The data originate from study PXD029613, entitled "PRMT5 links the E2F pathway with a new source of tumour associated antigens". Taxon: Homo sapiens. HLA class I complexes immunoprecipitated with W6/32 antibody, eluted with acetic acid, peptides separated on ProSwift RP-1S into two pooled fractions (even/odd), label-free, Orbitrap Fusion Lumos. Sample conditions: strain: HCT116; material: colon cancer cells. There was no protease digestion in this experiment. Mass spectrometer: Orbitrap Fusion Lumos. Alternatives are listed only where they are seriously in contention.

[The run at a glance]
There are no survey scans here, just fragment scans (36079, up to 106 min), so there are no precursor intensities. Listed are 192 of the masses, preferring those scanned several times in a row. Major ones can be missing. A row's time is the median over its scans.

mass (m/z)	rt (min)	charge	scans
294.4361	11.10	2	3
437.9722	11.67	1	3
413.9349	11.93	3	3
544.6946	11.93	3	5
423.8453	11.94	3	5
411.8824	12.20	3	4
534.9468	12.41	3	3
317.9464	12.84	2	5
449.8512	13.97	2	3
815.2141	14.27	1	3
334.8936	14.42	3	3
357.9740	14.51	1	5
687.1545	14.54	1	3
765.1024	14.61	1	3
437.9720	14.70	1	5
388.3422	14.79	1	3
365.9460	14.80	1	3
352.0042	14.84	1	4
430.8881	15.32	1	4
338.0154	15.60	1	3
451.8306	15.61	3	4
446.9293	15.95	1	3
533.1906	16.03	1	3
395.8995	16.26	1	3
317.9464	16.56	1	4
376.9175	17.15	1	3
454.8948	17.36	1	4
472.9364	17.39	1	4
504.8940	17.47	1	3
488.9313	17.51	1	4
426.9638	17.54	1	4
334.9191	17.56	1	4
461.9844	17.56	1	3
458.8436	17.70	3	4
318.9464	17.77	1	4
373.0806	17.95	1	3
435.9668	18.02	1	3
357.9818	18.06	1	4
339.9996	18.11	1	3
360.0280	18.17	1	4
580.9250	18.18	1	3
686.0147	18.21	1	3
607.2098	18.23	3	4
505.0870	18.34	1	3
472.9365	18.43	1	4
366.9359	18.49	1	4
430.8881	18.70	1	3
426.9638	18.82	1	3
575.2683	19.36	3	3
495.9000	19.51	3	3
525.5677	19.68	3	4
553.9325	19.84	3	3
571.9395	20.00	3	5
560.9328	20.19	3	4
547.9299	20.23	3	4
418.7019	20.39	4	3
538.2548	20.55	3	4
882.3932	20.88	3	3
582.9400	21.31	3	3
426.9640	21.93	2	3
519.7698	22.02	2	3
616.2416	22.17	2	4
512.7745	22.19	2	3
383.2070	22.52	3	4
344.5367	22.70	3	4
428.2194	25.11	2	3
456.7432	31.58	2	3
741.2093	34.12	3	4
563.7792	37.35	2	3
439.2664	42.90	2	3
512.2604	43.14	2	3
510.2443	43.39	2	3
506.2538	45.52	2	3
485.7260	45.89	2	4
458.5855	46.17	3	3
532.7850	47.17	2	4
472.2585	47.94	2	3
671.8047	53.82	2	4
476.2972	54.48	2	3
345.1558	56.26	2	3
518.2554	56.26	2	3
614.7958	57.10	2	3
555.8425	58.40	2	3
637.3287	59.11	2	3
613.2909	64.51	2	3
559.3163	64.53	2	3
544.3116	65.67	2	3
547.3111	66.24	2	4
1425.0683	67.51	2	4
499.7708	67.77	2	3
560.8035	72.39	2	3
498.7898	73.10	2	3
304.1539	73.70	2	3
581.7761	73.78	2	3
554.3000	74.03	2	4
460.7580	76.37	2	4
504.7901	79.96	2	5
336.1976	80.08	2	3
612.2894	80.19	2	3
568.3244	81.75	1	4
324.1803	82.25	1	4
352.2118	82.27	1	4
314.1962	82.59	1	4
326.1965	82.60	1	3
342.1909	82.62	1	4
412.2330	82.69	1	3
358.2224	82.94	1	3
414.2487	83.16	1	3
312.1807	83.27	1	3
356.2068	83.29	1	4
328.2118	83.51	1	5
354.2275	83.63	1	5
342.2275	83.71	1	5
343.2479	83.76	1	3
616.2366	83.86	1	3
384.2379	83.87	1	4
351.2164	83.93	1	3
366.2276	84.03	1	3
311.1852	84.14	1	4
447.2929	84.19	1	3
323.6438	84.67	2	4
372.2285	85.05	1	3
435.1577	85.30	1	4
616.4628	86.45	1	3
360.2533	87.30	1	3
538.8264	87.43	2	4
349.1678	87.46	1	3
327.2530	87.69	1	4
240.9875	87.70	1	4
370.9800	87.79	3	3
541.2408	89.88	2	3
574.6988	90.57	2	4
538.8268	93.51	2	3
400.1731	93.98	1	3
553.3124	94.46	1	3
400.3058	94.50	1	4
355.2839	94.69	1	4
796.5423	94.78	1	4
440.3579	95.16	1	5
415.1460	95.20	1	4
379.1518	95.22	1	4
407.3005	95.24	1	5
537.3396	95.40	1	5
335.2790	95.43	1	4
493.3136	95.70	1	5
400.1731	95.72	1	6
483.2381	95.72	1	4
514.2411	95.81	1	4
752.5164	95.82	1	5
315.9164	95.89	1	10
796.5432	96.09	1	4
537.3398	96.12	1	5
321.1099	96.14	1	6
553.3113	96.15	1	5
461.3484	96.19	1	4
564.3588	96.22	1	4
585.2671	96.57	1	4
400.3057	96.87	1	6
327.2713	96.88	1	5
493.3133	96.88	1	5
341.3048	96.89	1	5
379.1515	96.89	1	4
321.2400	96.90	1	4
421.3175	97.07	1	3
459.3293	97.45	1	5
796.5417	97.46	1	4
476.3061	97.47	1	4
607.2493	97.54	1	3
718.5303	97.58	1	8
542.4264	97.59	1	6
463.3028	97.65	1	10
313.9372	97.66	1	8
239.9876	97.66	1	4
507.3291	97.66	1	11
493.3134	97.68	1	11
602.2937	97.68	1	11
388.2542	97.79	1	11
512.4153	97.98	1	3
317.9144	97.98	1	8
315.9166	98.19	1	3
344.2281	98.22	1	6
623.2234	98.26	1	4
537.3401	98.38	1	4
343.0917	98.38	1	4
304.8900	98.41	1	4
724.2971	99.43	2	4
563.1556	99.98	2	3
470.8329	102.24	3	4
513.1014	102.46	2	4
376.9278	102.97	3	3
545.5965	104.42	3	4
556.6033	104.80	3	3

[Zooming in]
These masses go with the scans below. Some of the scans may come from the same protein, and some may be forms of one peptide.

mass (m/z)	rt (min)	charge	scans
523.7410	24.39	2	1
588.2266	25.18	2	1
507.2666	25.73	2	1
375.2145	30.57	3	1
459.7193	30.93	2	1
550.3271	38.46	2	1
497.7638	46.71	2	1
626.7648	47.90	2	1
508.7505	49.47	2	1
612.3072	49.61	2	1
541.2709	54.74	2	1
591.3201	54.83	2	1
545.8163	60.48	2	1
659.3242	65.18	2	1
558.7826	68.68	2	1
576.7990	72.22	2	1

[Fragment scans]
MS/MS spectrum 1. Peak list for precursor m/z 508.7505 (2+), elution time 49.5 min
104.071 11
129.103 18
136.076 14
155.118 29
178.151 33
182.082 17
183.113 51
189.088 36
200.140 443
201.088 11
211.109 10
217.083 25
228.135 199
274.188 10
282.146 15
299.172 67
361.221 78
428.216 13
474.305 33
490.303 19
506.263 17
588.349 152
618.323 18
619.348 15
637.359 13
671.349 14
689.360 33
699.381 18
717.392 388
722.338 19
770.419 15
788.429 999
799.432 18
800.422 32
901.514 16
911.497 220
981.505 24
Assignment: SEYVKDIY
Match confidence: strong, 90%
Fragment annotation:
136.076,imm(Y)
182.082,y1
189.088,a2
217.083,b2
619.348,y5-H2O
637.359,y5
722.338,b6
800.422,y6
Likely interfering peptide: NLAENISRV/2 at m/z 508.28, with b2 228.135, y2 274.188, b3 299.172, y3 361.221, b4 428.216, y4 474.305, y5 588.349, y6 717.392, y7 788.429, y8 901.514

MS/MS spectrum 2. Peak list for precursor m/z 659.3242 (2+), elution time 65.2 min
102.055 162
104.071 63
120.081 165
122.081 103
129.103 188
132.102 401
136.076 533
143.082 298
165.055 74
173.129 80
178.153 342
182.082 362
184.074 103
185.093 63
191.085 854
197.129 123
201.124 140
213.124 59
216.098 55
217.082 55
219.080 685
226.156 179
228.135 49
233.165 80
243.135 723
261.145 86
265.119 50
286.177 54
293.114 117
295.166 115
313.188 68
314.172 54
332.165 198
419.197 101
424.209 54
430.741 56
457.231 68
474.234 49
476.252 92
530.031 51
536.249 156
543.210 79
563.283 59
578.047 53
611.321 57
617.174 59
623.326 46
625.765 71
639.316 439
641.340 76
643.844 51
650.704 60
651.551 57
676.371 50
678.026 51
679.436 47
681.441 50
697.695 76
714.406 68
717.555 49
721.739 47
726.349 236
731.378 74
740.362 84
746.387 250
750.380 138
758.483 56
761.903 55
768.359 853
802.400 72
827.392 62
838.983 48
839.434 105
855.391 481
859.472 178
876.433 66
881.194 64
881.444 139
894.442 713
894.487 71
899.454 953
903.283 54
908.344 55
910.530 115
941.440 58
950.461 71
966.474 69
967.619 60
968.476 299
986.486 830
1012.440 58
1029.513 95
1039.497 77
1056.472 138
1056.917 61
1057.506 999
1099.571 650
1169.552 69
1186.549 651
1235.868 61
Assignment: SMLSPKSYYEL
Match confidence: very strong, 99%
Fragment annotation:
102.055,imm(E)
132.102,y1
136.076,imm(Y)
173.129,internal LS-CO
185.093,internal SP
191.085,a2
201.124,internal LS
219.080,b2
226.156,internal PK
243.135,y2-H2O
261.145,y2
265.119,internal YE-CO
293.114,internal YE
313.188,internal SPK
332.165,b3
419.197,b4
424.209,y3
476.252,internal PKSY
543.210,internal SYYE
639.316,internal PKSYY
731.378,b7
768.359,internal PKSYYE
802.400,y6
876.433,b8-H2O
881.444,y7-H2O
894.442,b8
899.454,y7
968.476,y8-H2O
986.486,y8
1029.513,a9
1039.497,b9-H2O
1057.506,b9
1099.571,y9
1186.549,b10

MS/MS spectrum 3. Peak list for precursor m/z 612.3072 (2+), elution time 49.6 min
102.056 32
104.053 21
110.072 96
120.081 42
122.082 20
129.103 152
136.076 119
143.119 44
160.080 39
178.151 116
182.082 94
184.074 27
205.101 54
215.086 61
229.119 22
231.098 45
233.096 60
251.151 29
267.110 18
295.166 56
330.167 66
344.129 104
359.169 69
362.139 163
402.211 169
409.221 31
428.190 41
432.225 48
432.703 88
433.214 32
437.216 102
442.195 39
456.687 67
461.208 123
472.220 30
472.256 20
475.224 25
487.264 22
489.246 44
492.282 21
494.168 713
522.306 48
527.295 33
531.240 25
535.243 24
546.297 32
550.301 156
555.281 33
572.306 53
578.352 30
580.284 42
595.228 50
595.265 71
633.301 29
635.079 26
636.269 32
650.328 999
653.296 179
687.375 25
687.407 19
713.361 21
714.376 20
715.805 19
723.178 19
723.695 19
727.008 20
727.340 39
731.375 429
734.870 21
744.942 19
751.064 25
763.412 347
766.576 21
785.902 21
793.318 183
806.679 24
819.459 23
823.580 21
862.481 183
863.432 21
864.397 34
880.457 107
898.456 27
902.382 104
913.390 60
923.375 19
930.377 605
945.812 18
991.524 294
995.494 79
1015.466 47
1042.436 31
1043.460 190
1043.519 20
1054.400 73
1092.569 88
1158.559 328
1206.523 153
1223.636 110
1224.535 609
Assignment: MTEVLPSQRY
Match confidence: very strong, 98%
Fragment annotation:
102.056,imm(E)
104.053,imm(M)
136.076,imm(Y)
182.082,y1
205.101,a2
215.086,b2-H2O
233.096,b2
330.167,internal TEV
344.129,b3-H2O
362.139,b3
433.214,a4
461.208,b4
487.264,y8-H2O^2
633.301,y5-NH3
650.328,y5
763.412,y6
862.481,y7
991.524,y8
1092.569,y9

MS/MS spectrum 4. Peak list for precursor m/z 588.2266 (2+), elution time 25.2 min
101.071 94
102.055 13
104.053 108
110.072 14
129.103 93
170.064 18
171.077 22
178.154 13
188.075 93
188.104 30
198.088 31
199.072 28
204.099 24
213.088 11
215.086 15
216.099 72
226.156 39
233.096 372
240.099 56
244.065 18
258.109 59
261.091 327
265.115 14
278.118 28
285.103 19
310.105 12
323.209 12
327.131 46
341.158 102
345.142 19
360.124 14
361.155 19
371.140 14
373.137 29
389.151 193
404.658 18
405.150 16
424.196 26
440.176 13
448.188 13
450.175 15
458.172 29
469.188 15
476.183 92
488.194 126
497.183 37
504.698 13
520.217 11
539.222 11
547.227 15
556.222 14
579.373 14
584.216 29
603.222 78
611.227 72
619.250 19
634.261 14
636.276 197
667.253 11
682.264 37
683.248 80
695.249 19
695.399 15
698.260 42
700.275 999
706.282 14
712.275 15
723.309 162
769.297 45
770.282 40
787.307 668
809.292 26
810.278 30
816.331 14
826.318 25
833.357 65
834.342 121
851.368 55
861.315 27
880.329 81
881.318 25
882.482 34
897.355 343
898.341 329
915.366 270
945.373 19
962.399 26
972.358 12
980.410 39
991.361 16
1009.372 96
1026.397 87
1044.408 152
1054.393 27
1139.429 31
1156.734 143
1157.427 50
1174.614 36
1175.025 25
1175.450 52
Assignment: MEQSPDM(ox)HNA
Match confidence: very strong, 99%
Fragment annotation:
101.071,imm(Q)
102.055,imm(E)
104.053,imm(M)
110.072,imm(H)
188.104,internal QS-CO
198.088,internal QS-H2O
204.099,y2
213.088,internal PD
216.099,internal QS
233.096,a2
240.099,internal EQ-H2O
258.109,internal EQ
261.091,b2
285.103,internal M(ox)H
327.131,internal EQS-H2O
341.158,y3
345.142,internal EQS
360.124,internal PDM(ox)
361.155,a3
371.140,b3-H2O
389.151,b3
424.196,y4-CH4SO
448.188,a4
458.172,b4-H2O
476.183,b4
488.194,y4
497.183,internal PDM(ox)H
539.222,y5-CH4SO
603.222,y5
611.227,internal PDM(ox)HN
636.276,y6-CH4SO
682.264,y6-H2O
683.248,y6-NH3
700.275,y6
723.309,y7-CH4SO
769.297,y7-H2O
770.282,y7-NH3
787.307,y7
851.368,y8-CH4SO
897.355,y8-H2O
898.341,y8-NH3
915.366,y8
972.358,b8
980.410,y9-CH4SO
1026.397,y9-H2O
1044.408,y9
1175.450,prec

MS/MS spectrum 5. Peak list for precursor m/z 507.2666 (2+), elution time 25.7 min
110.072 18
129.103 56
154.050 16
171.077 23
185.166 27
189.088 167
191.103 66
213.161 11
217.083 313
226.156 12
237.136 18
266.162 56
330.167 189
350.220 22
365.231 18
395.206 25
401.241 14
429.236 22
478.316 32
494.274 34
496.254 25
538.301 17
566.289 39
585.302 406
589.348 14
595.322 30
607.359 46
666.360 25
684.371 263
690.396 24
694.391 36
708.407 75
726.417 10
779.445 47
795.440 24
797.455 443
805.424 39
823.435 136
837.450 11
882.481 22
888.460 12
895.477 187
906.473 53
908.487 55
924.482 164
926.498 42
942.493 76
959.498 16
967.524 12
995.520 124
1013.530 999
Assignment: SELVHKETA
Match confidence: very strong, 99%
Fragment annotation:
110.072,imm(H)
185.166,internal LV-CO
189.088,a2
191.103,y2
213.161,internal LV
217.083,b2
237.136,internal VH
266.162,internal HK
330.167,b3
350.220,internal LVH
365.231,internal VHK
395.206,internal HKE
401.241,a4
429.236,b4
478.316,internal LVHK
494.274,internal VHKE
496.254,internal HKET
585.302,y5
666.360,y6-H2O
684.371,y6
694.391,b6
779.445,y7-H2O
795.440,a7
797.455,y7
805.424,b7-H2O
823.435,b7
906.473,b8-H2O
908.487,y8-H2O
924.482,b8
926.498,y8
1013.530,prec

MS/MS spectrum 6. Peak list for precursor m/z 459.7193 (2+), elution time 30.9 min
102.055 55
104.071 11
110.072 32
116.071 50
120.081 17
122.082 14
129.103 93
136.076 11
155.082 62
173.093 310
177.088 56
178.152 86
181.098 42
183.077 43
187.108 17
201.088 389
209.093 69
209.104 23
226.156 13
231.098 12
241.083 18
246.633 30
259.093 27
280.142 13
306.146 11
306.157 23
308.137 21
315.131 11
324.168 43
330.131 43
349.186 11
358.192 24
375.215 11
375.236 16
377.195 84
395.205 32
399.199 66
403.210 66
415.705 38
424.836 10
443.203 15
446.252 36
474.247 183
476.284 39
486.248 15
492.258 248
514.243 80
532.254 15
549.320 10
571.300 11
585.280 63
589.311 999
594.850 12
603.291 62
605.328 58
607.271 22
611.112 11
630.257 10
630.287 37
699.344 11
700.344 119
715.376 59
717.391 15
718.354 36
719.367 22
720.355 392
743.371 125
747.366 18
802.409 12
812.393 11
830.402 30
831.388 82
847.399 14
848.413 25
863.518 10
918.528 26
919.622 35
Assignment: AEEPPAHAP
Match confidence: very strong, 99%
Fragment annotation:
102.055,imm(E)
110.072,imm(H)
116.071,y1
173.093,a2
183.077,b2-H2O
187.108,y2
201.088,b2
209.104,internal AH
231.098,internal EE-CO
241.083,internal EE-H2O
246.633,y5^2
259.093,internal EE
280.142,internal AHA
306.157,y3-H2O
324.168,y3
330.131,b3
377.195,y4-H2O
395.205,y4
403.210,internal PPAH
474.247,internal PPAHA
492.258,y5
589.311,y6
700.344,y7-H2O
718.354,y7
847.399,y8

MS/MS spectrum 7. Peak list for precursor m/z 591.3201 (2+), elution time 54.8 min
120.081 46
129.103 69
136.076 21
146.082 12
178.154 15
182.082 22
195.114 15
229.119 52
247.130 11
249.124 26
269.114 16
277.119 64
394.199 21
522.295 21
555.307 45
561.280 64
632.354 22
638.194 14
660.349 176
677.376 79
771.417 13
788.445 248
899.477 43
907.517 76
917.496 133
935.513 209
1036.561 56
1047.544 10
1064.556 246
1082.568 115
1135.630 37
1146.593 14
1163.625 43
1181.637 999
Assignment: RQFEVKFEV
Match confidence: very strong, 99%
Fragment annotation:
120.081,imm(F)
229.119,y2-H2O
247.130,y2
249.124,internal FE-CO
277.119,internal FE
394.199,y3
522.295,y4
561.280,b4
632.354,a5
660.349,b5
771.417,b6-NH3
788.445,b6
907.517,a7
917.496,b7-H2O
935.513,b7
1036.561,a8
1064.556,b8
1181.637,prec

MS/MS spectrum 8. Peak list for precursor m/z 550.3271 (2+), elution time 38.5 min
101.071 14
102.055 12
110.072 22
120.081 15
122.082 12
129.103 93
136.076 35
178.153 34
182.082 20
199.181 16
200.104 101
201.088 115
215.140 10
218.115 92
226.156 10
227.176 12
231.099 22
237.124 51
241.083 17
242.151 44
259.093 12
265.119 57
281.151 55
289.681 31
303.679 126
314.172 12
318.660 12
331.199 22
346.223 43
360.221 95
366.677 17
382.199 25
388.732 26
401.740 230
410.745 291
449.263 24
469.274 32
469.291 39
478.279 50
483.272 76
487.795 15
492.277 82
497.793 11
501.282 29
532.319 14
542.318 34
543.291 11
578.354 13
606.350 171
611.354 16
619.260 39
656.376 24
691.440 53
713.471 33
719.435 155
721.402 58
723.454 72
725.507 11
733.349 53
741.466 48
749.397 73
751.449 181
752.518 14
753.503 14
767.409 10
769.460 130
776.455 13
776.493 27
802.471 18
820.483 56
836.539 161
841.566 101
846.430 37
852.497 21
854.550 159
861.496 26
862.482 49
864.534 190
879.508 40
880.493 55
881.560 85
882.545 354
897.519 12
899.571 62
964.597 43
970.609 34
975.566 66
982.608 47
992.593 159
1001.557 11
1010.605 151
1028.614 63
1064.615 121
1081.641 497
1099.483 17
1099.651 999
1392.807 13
Assignment: EEKRILIQA
Match confidence: very strong, 99%
Fragment annotation:
101.071,imm(Q)
102.055,a1
200.104,y2-H2O
201.088,y2-NH3
218.115,y2
231.099,a2
241.083,b2-H2O
259.093,b2
314.172,y3-NH3
331.199,y3
543.291,b4
656.376,b5
713.471,y6
741.466,a6
751.449,b6-H2O
769.460,b6
841.566,y7
854.550,a7
864.534,b7-H2O
882.545,b7
970.609,y8
982.608,a8
992.593,b8-H2O
1010.605,b8
1099.651,prec
Likely interfering peptide: RLAQHITYV/2 at m/z 550.81, with y2 281.151, y3 382.199, b4 469.291, b5 606.350, b6 719.435, b7 820.483

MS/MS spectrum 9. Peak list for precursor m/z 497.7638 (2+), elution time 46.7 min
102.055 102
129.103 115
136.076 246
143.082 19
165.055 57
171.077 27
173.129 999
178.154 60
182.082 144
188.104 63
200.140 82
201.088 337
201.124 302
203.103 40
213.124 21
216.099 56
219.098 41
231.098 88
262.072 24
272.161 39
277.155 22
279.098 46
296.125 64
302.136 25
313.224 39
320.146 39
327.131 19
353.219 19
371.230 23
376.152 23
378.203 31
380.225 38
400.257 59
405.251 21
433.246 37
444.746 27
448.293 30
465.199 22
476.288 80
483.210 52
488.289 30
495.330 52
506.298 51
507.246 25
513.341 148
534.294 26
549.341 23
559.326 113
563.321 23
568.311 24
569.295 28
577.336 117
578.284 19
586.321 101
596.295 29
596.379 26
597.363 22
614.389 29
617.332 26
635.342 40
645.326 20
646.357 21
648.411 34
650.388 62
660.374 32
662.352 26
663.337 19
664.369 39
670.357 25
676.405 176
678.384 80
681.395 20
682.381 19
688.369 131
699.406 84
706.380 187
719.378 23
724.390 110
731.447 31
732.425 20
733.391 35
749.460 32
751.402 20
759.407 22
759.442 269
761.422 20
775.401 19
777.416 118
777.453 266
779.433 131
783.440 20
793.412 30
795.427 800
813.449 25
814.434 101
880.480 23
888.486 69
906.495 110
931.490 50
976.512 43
Assignment: NTEKILNY
Match confidence: very strong, 99%
Fragment annotation:
102.055,imm(E)
136.076,imm(Y)
182.082,y1
188.104,a2
216.099,b2
279.098,y2-NH3
296.125,y2
327.131,b3-H2O
353.219,internal EKI-H2O
371.230,internal EKI
568.311,b5-H2O
569.295,b5-NH3
586.321,b5
650.388,y5
681.395,b6-H2O
682.381,b6-NH3
699.406,b6
761.422,y6-H2O
779.433,y6
813.449,b7
880.480,y7
Likely interfering peptide: SLAKIYTEA/2 at m/z 498.27, with b2 201.124, y2 219.098, b3 272.161, y3 320.146, b4 400.257, y4 483.210, b5 513.341, y5 596.295, b6 676.405, y6 724.390, b7 777.453, y7 795.427, b8 906.495

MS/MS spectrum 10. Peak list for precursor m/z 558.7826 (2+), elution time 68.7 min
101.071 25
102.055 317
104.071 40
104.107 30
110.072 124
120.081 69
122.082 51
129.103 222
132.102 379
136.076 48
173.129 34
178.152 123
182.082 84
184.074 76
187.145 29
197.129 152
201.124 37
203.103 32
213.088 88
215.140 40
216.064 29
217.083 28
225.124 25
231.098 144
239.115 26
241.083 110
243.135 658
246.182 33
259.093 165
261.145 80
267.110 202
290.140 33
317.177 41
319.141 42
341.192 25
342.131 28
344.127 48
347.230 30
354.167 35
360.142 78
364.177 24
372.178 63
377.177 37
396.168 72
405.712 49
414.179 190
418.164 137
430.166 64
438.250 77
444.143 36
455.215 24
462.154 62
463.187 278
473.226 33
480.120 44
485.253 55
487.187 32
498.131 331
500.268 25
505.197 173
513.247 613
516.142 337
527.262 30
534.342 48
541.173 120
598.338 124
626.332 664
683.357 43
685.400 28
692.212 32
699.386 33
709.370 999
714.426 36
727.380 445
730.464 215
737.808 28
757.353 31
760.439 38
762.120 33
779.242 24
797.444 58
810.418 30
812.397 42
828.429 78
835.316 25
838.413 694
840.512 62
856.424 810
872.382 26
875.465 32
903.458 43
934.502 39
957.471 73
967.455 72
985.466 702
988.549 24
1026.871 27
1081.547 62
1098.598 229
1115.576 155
Assignment: HEFVLTEEL
Match confidence: very strong, 99%
Fragment annotation:
102.055,imm(E)
110.072,imm(H)
120.081,imm(F)
132.102,y1
187.145,internal LT-CO
197.129,internal LT-H2O
203.103,internal TE-CO
213.088,internal TE-H2O
215.140,internal LT
231.098,internal TE
239.115,a2
241.083,internal EE-H2O
243.135,y2-H2O
259.093,internal EE
261.145,y2
267.110,b2
342.131,internal TEE-H2O
360.142,internal TEE
372.178,y3-H2O
396.168,b3-H2O
414.179,b3
473.226,y4-H2O
485.253,a4
513.247,b4
598.338,a5
626.332,b5
699.386,a6
709.370,b6-H2O
727.380,b6
828.429,a7
838.413,b7-H2O
856.424,b7
957.471,a8
967.455,b8-H2O
985.466,b8

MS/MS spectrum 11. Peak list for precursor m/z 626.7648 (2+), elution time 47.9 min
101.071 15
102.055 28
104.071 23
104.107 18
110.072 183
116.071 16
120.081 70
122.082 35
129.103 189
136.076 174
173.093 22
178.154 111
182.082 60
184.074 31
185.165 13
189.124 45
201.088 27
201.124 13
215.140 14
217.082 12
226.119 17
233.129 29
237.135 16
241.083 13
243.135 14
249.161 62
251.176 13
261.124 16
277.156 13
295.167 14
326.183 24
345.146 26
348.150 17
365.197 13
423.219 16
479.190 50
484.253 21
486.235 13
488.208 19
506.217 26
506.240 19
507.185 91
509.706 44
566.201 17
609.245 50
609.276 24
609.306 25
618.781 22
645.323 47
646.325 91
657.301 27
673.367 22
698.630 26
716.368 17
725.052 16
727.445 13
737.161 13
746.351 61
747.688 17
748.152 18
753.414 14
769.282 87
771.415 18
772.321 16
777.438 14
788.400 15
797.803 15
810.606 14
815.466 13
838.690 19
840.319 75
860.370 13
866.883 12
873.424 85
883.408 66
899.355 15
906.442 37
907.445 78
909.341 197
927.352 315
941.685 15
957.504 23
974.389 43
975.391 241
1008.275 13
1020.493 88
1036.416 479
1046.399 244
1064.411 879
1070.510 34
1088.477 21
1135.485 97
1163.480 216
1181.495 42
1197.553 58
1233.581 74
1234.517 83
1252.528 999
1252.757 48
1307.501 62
Assignment: (pyro)-QEEHFDASHVA
Match confidence: very strong, 99%
Fragment annotation:
101.071,imm(Q)
102.055,imm(E)
110.072,imm(H)
120.081,imm(F)
189.124,y2
241.083,b2
326.183,y3
479.190,a4
484.253,y5
507.185,b4
746.351,y7
769.282,b6
840.319,b7
883.408,y8
899.355,a8
909.341,b8-H2O
927.352,b8
1036.416,a9
1046.399,b9-H2O
1064.411,b9
1135.485,a10
1163.480,b10
1252.528,prec

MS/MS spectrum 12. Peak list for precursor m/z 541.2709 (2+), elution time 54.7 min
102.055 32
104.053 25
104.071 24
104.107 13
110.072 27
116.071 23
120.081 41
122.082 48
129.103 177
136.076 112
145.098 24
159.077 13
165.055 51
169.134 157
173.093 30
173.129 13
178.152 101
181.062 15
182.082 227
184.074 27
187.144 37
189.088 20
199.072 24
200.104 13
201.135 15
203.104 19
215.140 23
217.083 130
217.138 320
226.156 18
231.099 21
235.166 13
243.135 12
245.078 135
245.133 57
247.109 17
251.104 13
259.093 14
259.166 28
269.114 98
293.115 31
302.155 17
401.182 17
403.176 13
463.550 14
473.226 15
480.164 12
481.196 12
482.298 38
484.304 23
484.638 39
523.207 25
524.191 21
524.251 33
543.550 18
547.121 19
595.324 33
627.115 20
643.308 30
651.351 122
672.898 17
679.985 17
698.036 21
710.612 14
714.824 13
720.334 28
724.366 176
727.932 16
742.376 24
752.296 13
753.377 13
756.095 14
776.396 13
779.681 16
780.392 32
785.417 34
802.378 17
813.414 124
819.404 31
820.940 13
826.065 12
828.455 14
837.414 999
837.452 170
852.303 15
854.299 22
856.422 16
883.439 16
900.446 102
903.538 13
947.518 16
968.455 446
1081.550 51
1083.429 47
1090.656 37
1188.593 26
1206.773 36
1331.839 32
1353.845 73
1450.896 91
Assignment: LMGLANAAASY
Match confidence: very strong, 98%
Fragment annotation:
104.053,imm(M)
136.076,imm(Y)
159.077,internal AS
182.082,y1
217.138,a2
245.133,b2
251.104,y2-H2O
269.114,y2
302.155,b3
780.392,y8
819.404,y9-H2O
837.414,y9
883.439,b10-NH3
968.455,y10

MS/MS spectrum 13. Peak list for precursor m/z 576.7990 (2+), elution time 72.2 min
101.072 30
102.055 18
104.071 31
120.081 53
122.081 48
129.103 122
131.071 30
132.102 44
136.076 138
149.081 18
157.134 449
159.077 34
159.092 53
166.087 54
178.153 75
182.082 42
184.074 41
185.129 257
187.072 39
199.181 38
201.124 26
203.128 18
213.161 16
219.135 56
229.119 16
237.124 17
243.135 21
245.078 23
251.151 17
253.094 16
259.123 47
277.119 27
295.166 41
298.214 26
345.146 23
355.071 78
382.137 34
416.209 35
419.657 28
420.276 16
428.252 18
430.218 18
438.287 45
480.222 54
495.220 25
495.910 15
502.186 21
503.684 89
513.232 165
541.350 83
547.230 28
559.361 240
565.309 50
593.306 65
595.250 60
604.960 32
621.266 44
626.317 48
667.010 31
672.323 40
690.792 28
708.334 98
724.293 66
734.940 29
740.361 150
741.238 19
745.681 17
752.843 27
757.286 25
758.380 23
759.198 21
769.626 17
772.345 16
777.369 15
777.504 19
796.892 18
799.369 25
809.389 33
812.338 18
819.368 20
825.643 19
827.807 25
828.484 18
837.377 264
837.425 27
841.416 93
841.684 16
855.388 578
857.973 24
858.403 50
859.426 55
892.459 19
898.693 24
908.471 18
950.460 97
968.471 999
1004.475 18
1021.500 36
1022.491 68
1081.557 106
Assignment: ALLDNLHDEL
Match confidence: very strong, 99%
Fragment annotation:
102.055,imm(E)
132.102,y1
157.134,a2
185.129,b2
201.124,internal LD-CO
229.119,internal LD
243.135,y2-H2O
245.078,internal DE
251.151,internal LH
253.094,internal HD
298.214,b3
382.137,internal HDE
480.222,internal DNLH
495.220,y4-H2O
513.232,y4
626.317,y5
740.361,y6
837.377,y7-H2O
855.388,y7
892.459,b8
950.460,y8-H2O
968.471,y8
1004.475,b9-NH3
1021.500,b9
1081.557,y9

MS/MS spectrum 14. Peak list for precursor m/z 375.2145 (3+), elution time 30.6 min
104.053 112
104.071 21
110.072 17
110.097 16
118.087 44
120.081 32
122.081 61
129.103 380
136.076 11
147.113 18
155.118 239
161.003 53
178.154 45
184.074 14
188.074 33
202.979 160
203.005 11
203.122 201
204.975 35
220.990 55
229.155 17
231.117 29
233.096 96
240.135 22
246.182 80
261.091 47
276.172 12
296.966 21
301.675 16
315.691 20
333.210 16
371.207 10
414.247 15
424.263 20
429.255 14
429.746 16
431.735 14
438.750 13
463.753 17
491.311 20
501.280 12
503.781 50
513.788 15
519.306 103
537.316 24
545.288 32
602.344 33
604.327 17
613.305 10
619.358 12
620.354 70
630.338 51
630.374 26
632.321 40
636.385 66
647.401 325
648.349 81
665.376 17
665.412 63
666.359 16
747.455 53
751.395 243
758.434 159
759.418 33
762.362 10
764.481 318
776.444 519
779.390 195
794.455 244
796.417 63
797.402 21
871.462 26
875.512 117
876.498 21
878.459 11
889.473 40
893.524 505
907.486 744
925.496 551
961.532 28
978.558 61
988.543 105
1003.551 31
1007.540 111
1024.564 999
Assignment: VMEKRSFKV
Match confidence: very strong, 99%
Fragment annotation:
104.053,imm(M)
118.087,y1
120.081,imm(F)
203.122,a2
229.155,y2-NH3
231.117,b2
246.182,y2
414.247,internal EKR
438.750,y7-NH3^2
501.280,internal EKRS
503.781,b8^2
519.306,internal KRSF
545.288,internal MEKR
619.358,y5-NH3
636.385,y5
747.455,y6-NH3
764.481,y6
875.512,y7-H2O
876.498,y7-NH3
878.459,b7
893.524,y7
988.543,b8-H2O
1007.540,y8-NH3
1024.564,y8

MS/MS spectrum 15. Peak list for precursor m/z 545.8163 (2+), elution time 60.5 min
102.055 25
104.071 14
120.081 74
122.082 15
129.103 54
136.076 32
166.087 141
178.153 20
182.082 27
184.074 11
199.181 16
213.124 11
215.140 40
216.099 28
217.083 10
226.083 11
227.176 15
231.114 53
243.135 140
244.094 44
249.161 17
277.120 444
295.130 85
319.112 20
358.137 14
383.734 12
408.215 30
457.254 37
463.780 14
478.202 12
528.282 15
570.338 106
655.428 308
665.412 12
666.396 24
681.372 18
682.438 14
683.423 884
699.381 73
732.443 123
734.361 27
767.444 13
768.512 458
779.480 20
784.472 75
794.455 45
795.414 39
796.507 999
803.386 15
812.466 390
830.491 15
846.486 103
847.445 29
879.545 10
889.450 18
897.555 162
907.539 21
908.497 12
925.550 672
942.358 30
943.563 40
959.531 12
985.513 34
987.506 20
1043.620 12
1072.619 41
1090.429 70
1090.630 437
Assignment: KRGDLIIEF
Match confidence: very strong, 99%
Fragment annotation:
102.055,imm(E)
120.081,imm(F)
166.087,y1
199.181,internal LI-CO
215.140,internal IE-CO
227.176,internal LI
243.135,internal IE
277.120,y2-H2O
295.130,y2
408.215,y3
457.254,b4
570.338,b5
655.428,a6
665.412,b6-H2O
666.396,b6-NH3
683.423,b6
768.512,a7
779.480,b7-NH3
796.507,b7
897.555,a8
907.539,b8-H2O
925.550,b8
1090.630,prec
Likely interfering peptide: NENPLRALY/2 at m/z 545.29, with y1 182.082, b2 244.094, b3 358.137, y6 732.443, b7 795.414, y7 846.486, b8 908.497

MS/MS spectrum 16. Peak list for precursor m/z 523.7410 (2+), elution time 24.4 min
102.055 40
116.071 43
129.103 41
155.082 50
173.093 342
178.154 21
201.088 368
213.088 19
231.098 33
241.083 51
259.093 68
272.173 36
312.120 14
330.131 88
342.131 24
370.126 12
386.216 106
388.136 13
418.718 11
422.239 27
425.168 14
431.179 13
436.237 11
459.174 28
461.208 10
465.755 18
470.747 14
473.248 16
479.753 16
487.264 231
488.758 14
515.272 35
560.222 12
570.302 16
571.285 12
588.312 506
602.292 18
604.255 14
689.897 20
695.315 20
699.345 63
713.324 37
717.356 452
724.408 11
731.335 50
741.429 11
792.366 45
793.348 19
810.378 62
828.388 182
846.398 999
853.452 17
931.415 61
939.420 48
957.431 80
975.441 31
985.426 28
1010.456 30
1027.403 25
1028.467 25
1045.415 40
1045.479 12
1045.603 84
Assignment: AEEETTNRP
Match confidence: very strong, 99%
Fragment annotation:
102.055,imm(E)
116.071,y1
173.093,a2
201.088,b2
213.088,internal ET-H2O
231.098,internal ET
241.083,internal EE-H2O
259.093,internal EE
272.173,y2
312.120,b3-H2O
330.131,b3
370.126,internal EEE-H2O
386.216,y3
388.136,internal EEE
431.179,a4
459.174,b4
473.248,internal TTNR
487.264,y4
560.222,b5
570.302,y5-H2O
571.285,y5-NH3
588.312,y5
699.345,y6-H2O
717.356,y6
828.388,y7-H2O
846.398,y7
931.415,b8
957.431,y8-H2O
975.441,y8

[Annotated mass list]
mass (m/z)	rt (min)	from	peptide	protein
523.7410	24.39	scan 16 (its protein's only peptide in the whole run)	AEEETTNRP	TVP23B (or a close relative) (rests on one peptide)
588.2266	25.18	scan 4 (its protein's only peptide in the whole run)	MEQSPDM(ox)HNA	SOX11 (or a close relative) (rests on one peptide)
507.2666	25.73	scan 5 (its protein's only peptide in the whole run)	SELVHKETA	SH3BP5 (rests on one peptide)
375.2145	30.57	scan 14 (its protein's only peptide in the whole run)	VMEKRSFKV	HMCES (rests on one peptide)
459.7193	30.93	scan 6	AEEPPAHAP	RBPJ
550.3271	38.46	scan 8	EEKRILIQA	STAT2
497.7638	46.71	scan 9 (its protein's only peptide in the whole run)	NTEKILNY	SMIM26 (rests on one peptide)
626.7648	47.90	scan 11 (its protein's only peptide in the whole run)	(pyro)-QEEHFDASHVA	APEH (rests on one peptide)
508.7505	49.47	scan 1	SEYVKDIY	CCNB1
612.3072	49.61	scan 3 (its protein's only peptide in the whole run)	MTEVLPSQRY	SEC14L6 (or a close relative) (rests on one peptide)
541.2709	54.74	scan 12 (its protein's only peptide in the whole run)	LMGLANAAASY	SLC2A4 (rests on one peptide)
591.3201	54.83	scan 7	RQFEVKFEV	OAS3
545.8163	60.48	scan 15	KRGDLIIEF	DNAJB1
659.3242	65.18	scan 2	SMLSPKSYYEL	VPS35
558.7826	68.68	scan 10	HEFVLTEEL	CDC27
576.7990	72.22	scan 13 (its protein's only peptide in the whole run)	ALLDNLHDEL	RAP1GAP2 (rests on one peptide)